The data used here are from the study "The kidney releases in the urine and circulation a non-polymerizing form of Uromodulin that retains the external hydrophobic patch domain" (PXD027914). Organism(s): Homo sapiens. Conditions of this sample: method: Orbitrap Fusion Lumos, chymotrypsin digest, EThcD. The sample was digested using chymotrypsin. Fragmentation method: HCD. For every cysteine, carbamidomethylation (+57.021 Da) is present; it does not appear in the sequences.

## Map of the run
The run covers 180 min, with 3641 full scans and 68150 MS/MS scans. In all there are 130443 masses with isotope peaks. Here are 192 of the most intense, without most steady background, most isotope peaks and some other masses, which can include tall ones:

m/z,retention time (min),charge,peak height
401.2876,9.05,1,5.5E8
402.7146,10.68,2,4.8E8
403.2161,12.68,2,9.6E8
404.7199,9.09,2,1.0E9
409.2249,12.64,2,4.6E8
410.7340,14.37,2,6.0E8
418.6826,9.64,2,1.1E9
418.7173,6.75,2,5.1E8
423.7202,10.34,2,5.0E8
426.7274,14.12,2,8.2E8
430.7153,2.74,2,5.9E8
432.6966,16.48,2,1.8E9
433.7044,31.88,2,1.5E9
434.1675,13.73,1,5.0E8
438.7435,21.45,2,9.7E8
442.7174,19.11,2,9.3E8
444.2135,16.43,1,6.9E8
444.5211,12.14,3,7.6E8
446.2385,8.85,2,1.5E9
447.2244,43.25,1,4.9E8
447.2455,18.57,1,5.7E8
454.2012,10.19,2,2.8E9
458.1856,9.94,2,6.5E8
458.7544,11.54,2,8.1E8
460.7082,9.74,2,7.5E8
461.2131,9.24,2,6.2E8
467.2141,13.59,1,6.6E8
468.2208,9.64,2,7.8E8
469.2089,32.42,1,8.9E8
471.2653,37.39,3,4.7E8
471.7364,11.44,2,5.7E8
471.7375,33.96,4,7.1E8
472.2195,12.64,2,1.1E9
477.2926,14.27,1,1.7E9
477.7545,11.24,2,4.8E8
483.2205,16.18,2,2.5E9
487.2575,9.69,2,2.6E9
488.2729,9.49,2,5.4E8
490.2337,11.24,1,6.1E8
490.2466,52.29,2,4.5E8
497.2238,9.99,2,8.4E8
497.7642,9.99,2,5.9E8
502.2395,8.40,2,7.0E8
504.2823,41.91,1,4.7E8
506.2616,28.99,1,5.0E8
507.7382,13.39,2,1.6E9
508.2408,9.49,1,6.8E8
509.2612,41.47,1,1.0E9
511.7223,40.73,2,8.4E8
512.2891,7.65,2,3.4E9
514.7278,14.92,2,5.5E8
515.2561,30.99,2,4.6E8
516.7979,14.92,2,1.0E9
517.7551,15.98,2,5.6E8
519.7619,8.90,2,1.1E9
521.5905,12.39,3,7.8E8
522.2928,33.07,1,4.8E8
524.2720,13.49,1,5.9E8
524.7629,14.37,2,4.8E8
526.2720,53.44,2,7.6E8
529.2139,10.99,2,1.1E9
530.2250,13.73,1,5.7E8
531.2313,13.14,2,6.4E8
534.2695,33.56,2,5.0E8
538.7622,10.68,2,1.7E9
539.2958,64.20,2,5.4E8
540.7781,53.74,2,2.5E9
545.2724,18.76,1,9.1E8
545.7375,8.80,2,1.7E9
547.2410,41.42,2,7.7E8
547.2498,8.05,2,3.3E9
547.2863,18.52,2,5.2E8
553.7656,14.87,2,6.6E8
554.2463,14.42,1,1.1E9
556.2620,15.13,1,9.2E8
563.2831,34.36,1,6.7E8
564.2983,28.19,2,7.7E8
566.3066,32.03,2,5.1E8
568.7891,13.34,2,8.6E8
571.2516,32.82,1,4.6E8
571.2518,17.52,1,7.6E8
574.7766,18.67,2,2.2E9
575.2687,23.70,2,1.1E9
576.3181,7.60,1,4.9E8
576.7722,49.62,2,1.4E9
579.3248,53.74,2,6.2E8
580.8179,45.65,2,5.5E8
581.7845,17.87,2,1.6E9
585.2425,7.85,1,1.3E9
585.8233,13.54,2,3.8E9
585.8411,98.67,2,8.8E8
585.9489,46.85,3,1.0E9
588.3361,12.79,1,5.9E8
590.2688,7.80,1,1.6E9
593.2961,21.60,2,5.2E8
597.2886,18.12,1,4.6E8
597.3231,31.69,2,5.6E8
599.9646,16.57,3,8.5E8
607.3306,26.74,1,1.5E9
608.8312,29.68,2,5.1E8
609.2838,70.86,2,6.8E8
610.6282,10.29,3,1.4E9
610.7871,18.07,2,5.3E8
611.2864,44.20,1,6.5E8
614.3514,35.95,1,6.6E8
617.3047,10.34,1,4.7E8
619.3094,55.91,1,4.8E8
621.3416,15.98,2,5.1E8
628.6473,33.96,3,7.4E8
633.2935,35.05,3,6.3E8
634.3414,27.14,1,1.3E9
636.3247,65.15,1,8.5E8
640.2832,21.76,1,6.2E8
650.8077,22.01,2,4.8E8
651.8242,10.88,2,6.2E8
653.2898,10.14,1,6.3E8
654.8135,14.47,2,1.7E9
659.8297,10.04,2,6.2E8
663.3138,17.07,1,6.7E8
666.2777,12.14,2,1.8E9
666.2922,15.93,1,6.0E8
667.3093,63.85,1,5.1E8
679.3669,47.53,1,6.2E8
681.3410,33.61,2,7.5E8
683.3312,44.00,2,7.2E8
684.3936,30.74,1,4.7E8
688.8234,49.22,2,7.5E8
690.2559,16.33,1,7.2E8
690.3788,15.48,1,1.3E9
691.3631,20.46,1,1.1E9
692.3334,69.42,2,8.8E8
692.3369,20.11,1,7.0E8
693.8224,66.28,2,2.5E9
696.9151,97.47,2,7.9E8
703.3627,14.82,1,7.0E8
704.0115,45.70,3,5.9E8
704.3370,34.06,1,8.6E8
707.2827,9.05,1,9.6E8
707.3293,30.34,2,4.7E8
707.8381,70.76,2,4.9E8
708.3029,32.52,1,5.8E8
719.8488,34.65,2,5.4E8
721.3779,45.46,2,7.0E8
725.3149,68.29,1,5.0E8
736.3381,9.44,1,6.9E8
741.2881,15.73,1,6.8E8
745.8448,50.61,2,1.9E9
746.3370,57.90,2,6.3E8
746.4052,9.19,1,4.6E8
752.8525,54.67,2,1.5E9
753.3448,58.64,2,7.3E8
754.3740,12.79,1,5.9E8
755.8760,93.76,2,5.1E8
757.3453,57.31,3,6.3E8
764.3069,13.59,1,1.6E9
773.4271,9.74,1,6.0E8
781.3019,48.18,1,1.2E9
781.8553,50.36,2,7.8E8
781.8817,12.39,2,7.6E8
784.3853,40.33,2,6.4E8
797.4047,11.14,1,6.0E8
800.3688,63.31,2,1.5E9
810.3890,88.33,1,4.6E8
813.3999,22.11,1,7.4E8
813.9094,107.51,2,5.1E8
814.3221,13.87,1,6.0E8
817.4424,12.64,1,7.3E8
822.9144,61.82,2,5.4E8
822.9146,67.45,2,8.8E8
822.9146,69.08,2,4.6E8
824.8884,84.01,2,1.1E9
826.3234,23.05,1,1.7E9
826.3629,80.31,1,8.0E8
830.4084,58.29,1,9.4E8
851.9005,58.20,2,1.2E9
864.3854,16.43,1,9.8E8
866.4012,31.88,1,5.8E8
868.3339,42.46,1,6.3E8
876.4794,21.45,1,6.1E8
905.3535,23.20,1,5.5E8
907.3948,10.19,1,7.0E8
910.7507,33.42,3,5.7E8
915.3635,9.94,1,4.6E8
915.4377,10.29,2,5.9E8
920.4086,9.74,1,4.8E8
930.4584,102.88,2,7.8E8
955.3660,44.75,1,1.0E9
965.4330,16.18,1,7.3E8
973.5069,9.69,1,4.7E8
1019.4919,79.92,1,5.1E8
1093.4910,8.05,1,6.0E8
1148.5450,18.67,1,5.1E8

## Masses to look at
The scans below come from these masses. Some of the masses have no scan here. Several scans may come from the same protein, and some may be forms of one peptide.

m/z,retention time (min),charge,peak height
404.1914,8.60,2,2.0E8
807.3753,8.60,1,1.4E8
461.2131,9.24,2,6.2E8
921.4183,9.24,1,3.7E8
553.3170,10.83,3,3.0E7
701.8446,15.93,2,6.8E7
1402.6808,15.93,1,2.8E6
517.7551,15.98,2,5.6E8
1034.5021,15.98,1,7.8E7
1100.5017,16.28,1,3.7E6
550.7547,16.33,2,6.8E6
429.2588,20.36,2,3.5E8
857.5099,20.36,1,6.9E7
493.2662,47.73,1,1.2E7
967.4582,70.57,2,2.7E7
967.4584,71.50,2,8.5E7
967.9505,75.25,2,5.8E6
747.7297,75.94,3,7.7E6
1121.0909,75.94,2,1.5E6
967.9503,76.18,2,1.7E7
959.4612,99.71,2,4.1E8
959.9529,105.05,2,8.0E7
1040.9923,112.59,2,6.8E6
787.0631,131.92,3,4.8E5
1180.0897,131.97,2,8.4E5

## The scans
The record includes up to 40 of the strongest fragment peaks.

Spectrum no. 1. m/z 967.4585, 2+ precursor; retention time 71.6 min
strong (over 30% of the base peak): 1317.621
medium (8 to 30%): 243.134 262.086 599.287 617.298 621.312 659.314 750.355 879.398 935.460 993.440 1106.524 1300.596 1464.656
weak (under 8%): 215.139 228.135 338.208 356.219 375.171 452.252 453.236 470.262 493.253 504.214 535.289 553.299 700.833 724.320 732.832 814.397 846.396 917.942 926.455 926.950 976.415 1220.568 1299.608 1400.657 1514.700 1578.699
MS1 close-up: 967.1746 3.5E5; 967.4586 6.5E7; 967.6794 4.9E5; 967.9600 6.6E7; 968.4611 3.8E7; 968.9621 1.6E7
Assignments:
1317.621  y11
993.440  y8
935.460  precursor-CH4SO++
599.287  b5-H2O
1300.596  y11-NH3
617.298  b5
879.398  y7
750.355  y6
243.134  b2
659.314  y11++
621.312  y5
1106.524  y9
1464.656  y12
262.086  NM(+15.99) internal
215.139  a2
493.253  y4
228.135  LN internal
1578.699  y13
470.262  b4
1220.568  y10
732.832  y12++
375.171  LNM(+15.99) internal
452.252  b4-H2O
846.396  y14++
1400.657  y12-CH4SO
338.208  b3-H2O
1514.700  y13-CH4SO
1299.608  y11-H2O
976.415  y8-NH3
700.833  y12-CH4SO++
356.219  b3
553.299  b5-CH4SO
814.397  y14-CH4SO++
724.320  y12-NH3++
453.236  b4-NH3
Candidates: {"EILNM(+15.99)PNLNEEQRNGF": "confident"}

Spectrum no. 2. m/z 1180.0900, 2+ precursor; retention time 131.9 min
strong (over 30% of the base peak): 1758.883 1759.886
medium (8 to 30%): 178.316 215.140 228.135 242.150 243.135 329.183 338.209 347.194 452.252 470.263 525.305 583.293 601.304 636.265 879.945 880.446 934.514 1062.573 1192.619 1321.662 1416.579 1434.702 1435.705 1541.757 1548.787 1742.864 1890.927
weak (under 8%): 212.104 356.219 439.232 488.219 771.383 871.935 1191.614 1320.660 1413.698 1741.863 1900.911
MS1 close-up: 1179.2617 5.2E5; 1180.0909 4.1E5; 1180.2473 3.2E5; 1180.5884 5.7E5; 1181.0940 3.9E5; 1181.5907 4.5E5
Compared with scan 1, this peptide measures about 425.26 Da heavier. Recurring here: scan 1's b2, b3 and b4.
Assignments:
1758.883  y15
470.263  b4
228.135  LN internal
1435.705  y12 isotope
601.304  b5
243.135  b2
329.183  y3-H2O
215.140  a2
452.252  b4-H2O
1434.702  y12
583.293  b5-H2O
347.194  y3
1742.864  y15-NH3 isotope
242.150  IQ internal
1321.662  y11 isotope
934.514  y8
1062.573  y9
338.209  b3-H2O
879.945  y15++
356.219  b3
1741.863  y15-NH3
1191.614  y10
1320.660  y11
212.104  PN internal
439.232  PNLN internal
Candidates: {"EILNMPNLNEEQRNGFIQSL": "confident"}

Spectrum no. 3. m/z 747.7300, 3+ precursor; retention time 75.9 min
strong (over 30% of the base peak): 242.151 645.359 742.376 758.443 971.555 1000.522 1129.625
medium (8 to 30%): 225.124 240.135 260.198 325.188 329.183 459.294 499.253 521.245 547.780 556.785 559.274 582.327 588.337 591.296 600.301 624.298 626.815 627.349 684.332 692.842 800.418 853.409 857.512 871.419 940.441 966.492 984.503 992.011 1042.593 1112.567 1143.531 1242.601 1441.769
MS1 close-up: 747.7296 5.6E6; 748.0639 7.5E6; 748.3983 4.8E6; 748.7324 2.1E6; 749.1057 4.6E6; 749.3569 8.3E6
Assignments:
758.443  y7
645.359  y6
971.555  y9
242.151  b2
742.376  b14++
1000.522  y19++
1129.625  y11
260.198  y2
800.418  b7
857.512  y8
1042.593  y10
692.842  b13++
459.294  y4
591.296  b11-H2O++
984.503  b9
992.011  y19-NH3++
1112.567  b10
225.124  b2-NH3
684.332  b13-NH3++
329.183  b3
600.301  b11++
626.815  b12-H2O++
547.780  b10-H2O++
966.492  b9-H2O
627.349  y6-H2O
1441.769  y14
556.785  b10++
588.337  y5
Candidates: {"IQSLKDDPSQSANVLGEAQKL": "confident"}

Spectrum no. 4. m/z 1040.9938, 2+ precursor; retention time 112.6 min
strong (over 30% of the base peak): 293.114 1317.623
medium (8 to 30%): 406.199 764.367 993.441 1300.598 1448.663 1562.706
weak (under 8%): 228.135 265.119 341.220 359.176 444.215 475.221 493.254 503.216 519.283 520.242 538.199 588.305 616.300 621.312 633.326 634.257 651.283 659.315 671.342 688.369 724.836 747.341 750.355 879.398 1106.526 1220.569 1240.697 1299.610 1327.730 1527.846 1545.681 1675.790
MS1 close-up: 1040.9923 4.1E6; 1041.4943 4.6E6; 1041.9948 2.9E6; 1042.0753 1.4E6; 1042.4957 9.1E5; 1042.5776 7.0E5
Against scan 1, this peptide measures about 147.07 Da heavier. Shared peaks include that scan's y5, y6, y7, y8, y9, y10, y11 and y11++. Shifted by that mass: scan 1's b5 to 764.367 (b6 here).
Assignments:
1317.623  y11
293.114  b2
406.199  b3
1562.706  y13
1448.663  y12
993.441  y8
764.367  b6
1300.598  y11-NH3
621.312  y5
341.220  ILN internal
659.315  y11++
616.300  b5-NH3
1675.790  y14
633.326  b5
265.119  a2
750.355  y6
879.398  y7
1220.569  y10
493.254  y4
1106.526  y9
228.135  LN internal
519.283  b4
1545.681  y13-NH3
724.836  y12++
747.341  b6-NH3
1299.610  y11-H2O
359.176  LNM internal
Candidates: {"YEILNMPNLNEEQRNGF": "confident"}

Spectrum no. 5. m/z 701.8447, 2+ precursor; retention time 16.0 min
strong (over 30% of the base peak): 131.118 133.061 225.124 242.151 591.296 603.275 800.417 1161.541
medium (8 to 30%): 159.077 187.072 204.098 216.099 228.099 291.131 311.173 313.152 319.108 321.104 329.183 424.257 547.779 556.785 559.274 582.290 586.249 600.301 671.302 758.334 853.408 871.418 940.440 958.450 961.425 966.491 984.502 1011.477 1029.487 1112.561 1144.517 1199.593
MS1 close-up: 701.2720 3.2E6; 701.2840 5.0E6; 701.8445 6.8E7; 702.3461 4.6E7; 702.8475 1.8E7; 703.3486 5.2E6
Against scan 3, the neutral mass is about 838.49 Da lighter. Recurring here: that scan's b2, b3, b7, b9, b10, b10++ and b11++. Shifted by that mass: that scan's y9 to 133.061 (y1 here), y10 to 204.098 (y2 here), y11 to 291.131 (y3 here), y14 to 603.275 (y6 here).
Assignments:
242.151  b2
1161.541  y11
133.061  y1
800.417  b7
603.275  y6
591.296  b11-H2O++
225.124  b2-NH3
1112.561  b10
204.098  y2
1144.517  y11-NH3
329.183  b3
984.502  b9
291.131  y3
961.425  y9
187.072  y2-NH3
600.301  b11++
547.779  b10-H2O++
966.491  b9-H2O
311.173  b3-H2O
313.152  PSQ internal
159.077  SA internal
556.785  b10++
216.099  QS internal
424.257  b4-H2O
586.249  y6-NH3
1199.593  b11
Candidates: {"IQSLKDDPSQSAN": "confident"}

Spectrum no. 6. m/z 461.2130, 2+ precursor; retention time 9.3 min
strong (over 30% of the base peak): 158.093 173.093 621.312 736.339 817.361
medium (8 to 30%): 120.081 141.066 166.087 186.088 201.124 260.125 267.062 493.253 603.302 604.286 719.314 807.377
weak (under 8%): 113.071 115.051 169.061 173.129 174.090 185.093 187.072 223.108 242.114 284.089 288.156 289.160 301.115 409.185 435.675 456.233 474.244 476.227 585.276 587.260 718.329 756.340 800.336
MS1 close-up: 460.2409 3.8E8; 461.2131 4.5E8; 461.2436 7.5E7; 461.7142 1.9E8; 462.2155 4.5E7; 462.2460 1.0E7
Assignments:
621.312  y5
736.339  y6
158.093  a2
186.088  b2
604.286  y5-NH3
120.081  imm F
807.377  y7
493.253  y4
166.087  y1
719.314  y6-NH3
169.061  b2-NH3
223.108  y2
476.227  y4-NH3
301.115  b3
284.089  b3-NH3
456.233  QRNG internal
718.329  y6-H2O
756.340  b7
187.072  AD internal
585.276  b5
Candidates: {"NADQRNGF": "confident"}

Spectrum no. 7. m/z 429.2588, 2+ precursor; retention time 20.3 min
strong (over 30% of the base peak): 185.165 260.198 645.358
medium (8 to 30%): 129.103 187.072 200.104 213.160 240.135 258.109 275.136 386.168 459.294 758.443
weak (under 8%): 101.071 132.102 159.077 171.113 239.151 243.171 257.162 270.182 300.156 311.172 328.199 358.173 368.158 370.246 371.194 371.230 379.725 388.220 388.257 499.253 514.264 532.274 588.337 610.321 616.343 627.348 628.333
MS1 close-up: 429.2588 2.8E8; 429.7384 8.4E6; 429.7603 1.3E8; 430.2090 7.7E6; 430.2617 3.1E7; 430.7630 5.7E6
Compared with scan 3, this peptide measures about 1383.67 Da lighter. Shared peaks include scan 3's y2, y4, y5, y6 and y7.
Assignments:
185.165  a2
645.358  y6
260.198  y2
213.160  b2
758.443  y7
200.104  AQ internal
187.072  GE internal
258.109  GEA internal
386.168  GEAQ internal
459.294  y4
371.230  y3-NH3
627.348  y6-H2O
257.162  QK internal
388.257  y3
370.246  y3-H2O
628.333  y6-NH3
328.199  AQK internal
588.337  y5
371.194  LGEA internal
101.071  imm Q
300.156  LGE internal
171.113  LG internal
270.182  b3
243.171  y2-NH3
159.077  GE-CO internal
379.725  y7++
132.102  y1
Candidates: {"VLGEAQKL": "confident"}

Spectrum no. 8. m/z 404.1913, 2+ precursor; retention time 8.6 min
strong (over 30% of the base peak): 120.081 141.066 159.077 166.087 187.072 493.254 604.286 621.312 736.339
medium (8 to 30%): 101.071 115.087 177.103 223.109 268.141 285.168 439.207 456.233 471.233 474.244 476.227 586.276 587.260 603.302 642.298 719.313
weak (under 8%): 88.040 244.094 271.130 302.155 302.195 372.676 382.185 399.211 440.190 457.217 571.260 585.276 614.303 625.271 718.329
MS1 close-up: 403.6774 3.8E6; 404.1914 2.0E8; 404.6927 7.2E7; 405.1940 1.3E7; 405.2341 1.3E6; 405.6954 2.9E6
Compared with scan 6, this peptide measures about 114.04 Da lighter. Recurring here: scan 6's y1, y2, y4, y5 and y6. Shifted by that mass: that scan's b3 to 187.072 (b2 here), b5 to 471.233 (b4 here), b7 to 642.298 (b6 here).
Assignments:
621.312  y5
120.081  imm F
604.286  y5-NH3
166.087  y1
159.077  a2
736.339  y6
493.254  y4
187.072  b2
719.313  y6-NH3
223.109  y2
456.233  QRNG internal
101.071  imm Q
642.298  b6
285.168  QR internal
476.227  y4-NH3
471.233  b4
399.211  QRN internal
625.271  b6-NH3
585.276  b5
614.303  a6
88.040  imm D
718.329  y6-H2O
244.094  DQ internal
Candidates: {"ADQRNGF": "confident"}

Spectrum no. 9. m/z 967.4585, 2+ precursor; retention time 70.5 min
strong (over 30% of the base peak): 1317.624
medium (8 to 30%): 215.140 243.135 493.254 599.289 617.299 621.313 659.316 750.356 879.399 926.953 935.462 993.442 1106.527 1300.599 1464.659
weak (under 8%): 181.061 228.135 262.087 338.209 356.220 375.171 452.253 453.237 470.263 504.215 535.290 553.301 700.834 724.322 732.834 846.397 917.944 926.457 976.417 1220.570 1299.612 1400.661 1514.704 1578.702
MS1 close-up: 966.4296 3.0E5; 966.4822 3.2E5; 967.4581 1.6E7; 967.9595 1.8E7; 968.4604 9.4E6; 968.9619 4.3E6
Same precursor as scan 1. Recurring here: that scan's y9, y10, y11, y11++, y12, y12++, y13 and y14++.
Assignments:
1317.624  y11
993.442  y8
599.289  b5-H2O
935.462  precursor-CH4SO++
1300.599  y11-NH3
659.316  y11++
617.299  b5
750.356  y6
243.135  b2
879.399  y7
621.313  y5
215.140  a2
1106.527  y9
493.254  y4
1464.659  y12
228.135  LN internal
375.171  LNM(+15.99) internal
262.087  NM(+15.99) internal
470.263  b4
452.253  b4-H2O
732.834  y12++
1220.570  y10
1578.702  y13
338.209  b3-H2O
1400.661  y12-CH4SO
356.220  b3
1514.704  y13-CH4SO
700.834  y12-CH4SO++
846.397  y14++
553.301  b5-CH4SO
976.417  y8-NH3
724.322  y12-NH3++
1299.612  y11-H2O
453.237  b4-NH3
Candidates: {"EILNM(+15.99)PNLNEEQRNGF": "confident"}

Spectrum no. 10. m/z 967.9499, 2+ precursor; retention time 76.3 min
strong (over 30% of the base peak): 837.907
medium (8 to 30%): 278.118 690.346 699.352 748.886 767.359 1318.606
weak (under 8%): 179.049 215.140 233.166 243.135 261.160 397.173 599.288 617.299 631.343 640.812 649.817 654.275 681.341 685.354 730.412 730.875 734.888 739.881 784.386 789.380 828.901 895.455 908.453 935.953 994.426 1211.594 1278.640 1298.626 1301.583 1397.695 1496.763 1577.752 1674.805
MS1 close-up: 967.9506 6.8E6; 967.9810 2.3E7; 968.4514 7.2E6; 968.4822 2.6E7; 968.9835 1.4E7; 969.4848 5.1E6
Assignments:
1318.606  y11
994.426  y8
935.953  precursor-CH4SO++
599.288  b5-H2O
215.140  a2
243.135  b2
617.299  b5
1301.583  y11-NH3
Candidates: {"EILNM(+15.99)PNLNEEQRN(+0.98)GF": "possible", "EILNM(+15.99)PNLN(+0.98)EEQRNGF": "unlikely"}
Localization is not certain.

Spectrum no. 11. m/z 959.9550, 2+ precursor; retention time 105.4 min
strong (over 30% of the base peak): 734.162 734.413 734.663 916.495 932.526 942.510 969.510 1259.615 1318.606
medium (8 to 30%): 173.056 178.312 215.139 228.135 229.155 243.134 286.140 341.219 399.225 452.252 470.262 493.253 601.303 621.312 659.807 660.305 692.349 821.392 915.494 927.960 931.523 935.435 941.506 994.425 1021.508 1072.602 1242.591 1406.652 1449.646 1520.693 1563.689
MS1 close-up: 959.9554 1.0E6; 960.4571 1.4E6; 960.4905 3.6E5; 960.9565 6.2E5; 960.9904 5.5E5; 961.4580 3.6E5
Relative to scan 1, this peptide measures about 15.01 Da lighter. Recurring here: that scan's b2, b4, y4 and y5. Moved by the same mass: that scan's y12 to 1449.646, y13 to 1563.689.
Assignments:
1318.606  y11
994.425  y8
243.134  b2
659.807  y11++
215.139  a2
493.253  y4
470.262  b4
1449.646  y12
341.219  ILN internal
1563.689  y13
621.312  y5
601.303  b5
452.252  b4-H2O
Candidates: {"EILNMPNLN(+0.98)EEQRNGF": "likely"}

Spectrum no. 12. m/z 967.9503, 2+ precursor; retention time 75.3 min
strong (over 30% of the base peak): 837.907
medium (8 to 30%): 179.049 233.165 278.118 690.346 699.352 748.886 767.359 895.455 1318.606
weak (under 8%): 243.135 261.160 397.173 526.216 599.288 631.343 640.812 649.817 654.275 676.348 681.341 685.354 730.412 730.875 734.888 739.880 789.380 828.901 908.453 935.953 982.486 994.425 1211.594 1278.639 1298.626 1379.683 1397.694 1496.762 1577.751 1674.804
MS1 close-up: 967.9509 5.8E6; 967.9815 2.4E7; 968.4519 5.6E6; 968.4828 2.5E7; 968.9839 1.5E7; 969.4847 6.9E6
Assignments:
1318.606  y11
994.425  y8
599.288  b5-H2O
935.953  precursor-CH4SO++
243.135  b2
Candidates: {"EILNM(+15.99)PNLNEEQRN(+0.98)GF": "possible", "EILNM(+15.99)PNLN(+0.98)EEQRNGF": "unlikely"}
Localization is not certain.

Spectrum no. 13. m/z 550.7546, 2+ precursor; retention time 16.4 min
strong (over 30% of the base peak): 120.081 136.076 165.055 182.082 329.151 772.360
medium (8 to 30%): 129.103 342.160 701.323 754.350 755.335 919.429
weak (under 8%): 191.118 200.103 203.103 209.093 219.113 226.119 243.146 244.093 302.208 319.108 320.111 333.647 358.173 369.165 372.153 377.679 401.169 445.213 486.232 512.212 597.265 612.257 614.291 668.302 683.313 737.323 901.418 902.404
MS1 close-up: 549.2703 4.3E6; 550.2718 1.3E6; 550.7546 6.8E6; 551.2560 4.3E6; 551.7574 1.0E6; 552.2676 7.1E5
Assignments:
120.081  imm F
182.082  y1
329.151  y2
772.360  b7
136.076  imm Y
755.335  b7-NH3
919.429  b8
342.160  b6-H2O++
754.350  b7-H2O
701.323  b6
614.291  b5
683.313  b6-H2O
597.265  b5-NH3
902.404  b8-NH3
191.118  AF-CO internal
243.146  b2
226.119  b2-NH3
377.679  b7-H2O++
244.093  DQ internal
219.113  AF internal
358.173  b3
372.153  DQQ internal
486.232  b4
901.418  b8-H2O
Candidates: {"NKDQQSAFY": "confident"}

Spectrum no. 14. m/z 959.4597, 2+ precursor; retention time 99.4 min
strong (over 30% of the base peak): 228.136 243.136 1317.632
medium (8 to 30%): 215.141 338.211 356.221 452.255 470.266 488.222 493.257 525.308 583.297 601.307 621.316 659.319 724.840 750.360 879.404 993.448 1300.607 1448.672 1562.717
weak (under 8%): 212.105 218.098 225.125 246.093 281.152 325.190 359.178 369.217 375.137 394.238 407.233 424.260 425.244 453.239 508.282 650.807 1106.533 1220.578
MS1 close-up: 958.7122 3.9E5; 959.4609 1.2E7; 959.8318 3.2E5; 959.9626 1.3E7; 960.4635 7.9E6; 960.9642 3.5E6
Relative to scan 1, this peptide measures about 16.00 Da lighter. The peaks in common include scan 1's y5, y6, y7, y8, y9, y10, y11 and y11++. Shifted by that mass, divided by the ion's charge: scan 1's b5 to 601.307, y12 to 1448.672, y12++ to 724.840, y13 to 1562.717.
Assignments:
1317.632  y11
228.136  LN internal
243.136  b2
215.141  a2
470.266  b4
659.319  y11++
601.307  b5
993.448  y8
452.255  b4-H2O
583.297  b5-H2O
338.211  b3-H2O
621.316  y5
493.257  y4
1448.672  y12
356.221  b3
1300.607  y11-NH3
750.360  y6
488.222  y8-H2O++
724.840  y12++
879.404  y7
1562.717  y13
1106.533  y9
1220.578  y10
453.239  b4-NH3
650.807  y11-NH3++
359.178  LNM internal
212.105  PN internal
246.093  NM internal
225.125  b2-H2O
325.190  PNL internal
218.098  NM-CO internal
Candidates: {"EILNMPNLNEEQRNGF": "confident"}

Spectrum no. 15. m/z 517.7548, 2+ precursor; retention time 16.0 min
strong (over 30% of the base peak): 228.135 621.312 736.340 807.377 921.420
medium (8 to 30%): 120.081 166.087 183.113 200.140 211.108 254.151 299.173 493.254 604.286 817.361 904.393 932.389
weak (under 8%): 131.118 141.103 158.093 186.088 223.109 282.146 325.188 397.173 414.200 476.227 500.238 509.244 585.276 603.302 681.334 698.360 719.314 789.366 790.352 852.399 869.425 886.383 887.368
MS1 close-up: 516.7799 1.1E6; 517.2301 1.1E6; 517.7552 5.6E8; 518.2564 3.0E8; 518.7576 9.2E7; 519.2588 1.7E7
Relative to scan 6, the neutral mass is about 113.08 Da heavier. The peaks in common include that scan's y1, y2, y4, y5, y6 and y7. Moved by the same mass: scan 6's b2 to 299.173 (b3 here), b3 to 414.200 (b4 here), b5 to 698.360 (b6 here), b7 to 869.425 (b8 here).
Assignments:
807.377  y7
621.312  y5
228.135  b2
921.420  y8
736.340  y6
211.108  b2-NH3
904.393  y8-NH3
493.254  y4
604.286  y5-NH3
200.140  a2
120.081  imm F
166.087  y1
299.173  b3
223.109  y2
186.088  NA internal
158.093  NA-CO internal
790.352  y7-NH3
397.173  b4-NH3
719.314  y6-NH3
282.146  b3-NH3
852.399  b8-NH3
698.360  b6
509.244  precursor-NH3++
476.227  y4-NH3
414.200  b4
869.425  b8
789.366  y7-H2O
681.334  b6-NH3
Candidates: {"LNADQRNGF": "confident"}

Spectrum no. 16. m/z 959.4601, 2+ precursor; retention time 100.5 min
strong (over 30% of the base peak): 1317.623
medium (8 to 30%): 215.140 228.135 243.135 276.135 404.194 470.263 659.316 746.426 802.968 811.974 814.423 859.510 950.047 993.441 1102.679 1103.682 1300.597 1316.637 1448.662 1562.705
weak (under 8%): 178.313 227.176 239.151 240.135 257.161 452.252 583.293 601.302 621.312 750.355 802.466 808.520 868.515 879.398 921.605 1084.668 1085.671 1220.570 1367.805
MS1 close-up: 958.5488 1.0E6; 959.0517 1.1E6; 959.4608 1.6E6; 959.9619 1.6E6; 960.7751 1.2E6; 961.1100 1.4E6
Same precursor as scan 14. The peaks in common include scan 14's y6, y7, y8, y10, y11, y11++, y12 and y13.
Assignments:
1317.623  y11
659.316  y11++
993.441  y8
1448.662  y12
228.135  LN internal
1300.597  y11-NH3
243.135  b2
470.263  b4
1562.705  y13
215.140  a2
601.302  b5
1220.570  y10
452.252  b4-H2O
583.293  b5-H2O
227.176  IL internal
621.312  y5
879.398  y7
750.355  y6
Candidates: {"EILNMPNLNEEQRNGF": "confident"}

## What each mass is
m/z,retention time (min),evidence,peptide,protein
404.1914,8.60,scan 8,ADQRNGF,"spa of Staphylococcus aureus, a contaminant"
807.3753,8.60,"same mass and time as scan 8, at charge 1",ADQRNGF,"spa of Staphylococcus aureus, a contaminant"
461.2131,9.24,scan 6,NADQRNGF,"spa of Staphylococcus aureus, a contaminant"
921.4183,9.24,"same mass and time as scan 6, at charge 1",NADQRNGF,"spa of Staphylococcus aureus, a contaminant"
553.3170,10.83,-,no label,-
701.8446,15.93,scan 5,IQSLKDDPSQSAN,"spa of Staphylococcus aureus, a contaminant"
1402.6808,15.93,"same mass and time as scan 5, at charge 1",IQSLKDDPSQSAN,"spa of Staphylococcus aureus, a contaminant"
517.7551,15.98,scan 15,LNADQRNGF,"spa of Staphylococcus aureus, a contaminant"
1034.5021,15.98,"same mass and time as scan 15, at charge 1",LNADQRNGF,"spa of Staphylococcus aureus, a contaminant"
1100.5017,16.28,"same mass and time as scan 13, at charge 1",NKDQQSAFY,"spa of Staphylococcus aureus, a contaminant"
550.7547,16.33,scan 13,NKDQQSAFY,"spa of Staphylococcus aureus, a contaminant"
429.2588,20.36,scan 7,VLGEAQKL,"spa of Staphylococcus aureus, a contaminant"
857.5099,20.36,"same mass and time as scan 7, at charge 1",VLGEAQKL,"spa of Staphylococcus aureus, a contaminant"
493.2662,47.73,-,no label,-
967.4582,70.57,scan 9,EILNM(+15.99)PNLNEEQRNGF,"spa of Staphylococcus aureus, a contaminant"
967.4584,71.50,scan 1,EILNM(+15.99)PNLNEEQRNGF,"spa of Staphylococcus aureus, a contaminant"
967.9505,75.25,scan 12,EILNM(+15.99)PNLNEEQRN(+0.98)GF (only a guess),"spa of Staphylococcus aureus, a contaminant, if the peptide is right"
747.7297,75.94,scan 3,IQSLKDDPSQSANVLGEAQKL,"spa of Staphylococcus aureus, a contaminant"
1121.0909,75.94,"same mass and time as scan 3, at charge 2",IQSLKDDPSQSANVLGEAQKL,"spa of Staphylococcus aureus, a contaminant"
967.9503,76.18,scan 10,EILNM(+15.99)PNLNEEQRN(+0.98)GF (only a guess),"spa of Staphylococcus aureus, a contaminant, if the peptide is right"
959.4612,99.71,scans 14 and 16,EILNMPNLNEEQRNGF,"spa of Staphylococcus aureus, a contaminant"
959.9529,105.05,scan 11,EILNMPNLN(+0.98)EEQRNGF (uncertain),"spa of Staphylococcus aureus, a contaminant, if the peptide is right"
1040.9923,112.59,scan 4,YEILNMPNLNEEQRNGF,"spa of Staphylococcus aureus, a contaminant"
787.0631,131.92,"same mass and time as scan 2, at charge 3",EILNMPNLNEEQRNGFIQSL,"spa of Staphylococcus aureus, a contaminant"
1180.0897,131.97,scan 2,EILNMPNLNEEQRNGFIQSL,"spa of Staphylococcus aureus, a contaminant"

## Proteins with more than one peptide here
- Scans 1, 2, 3, 4, 5, 6, 7, 8, 9, 13, 14, 15 and 16: 10 peptides of Immunoglobulin G-binding protein A (spa, P38507, Staphylococcus aureus), a common contaminant. These scans cover residues 56-85 and 101-129 of its 508 residues. Scans 10, 11 and 12 may belong here too.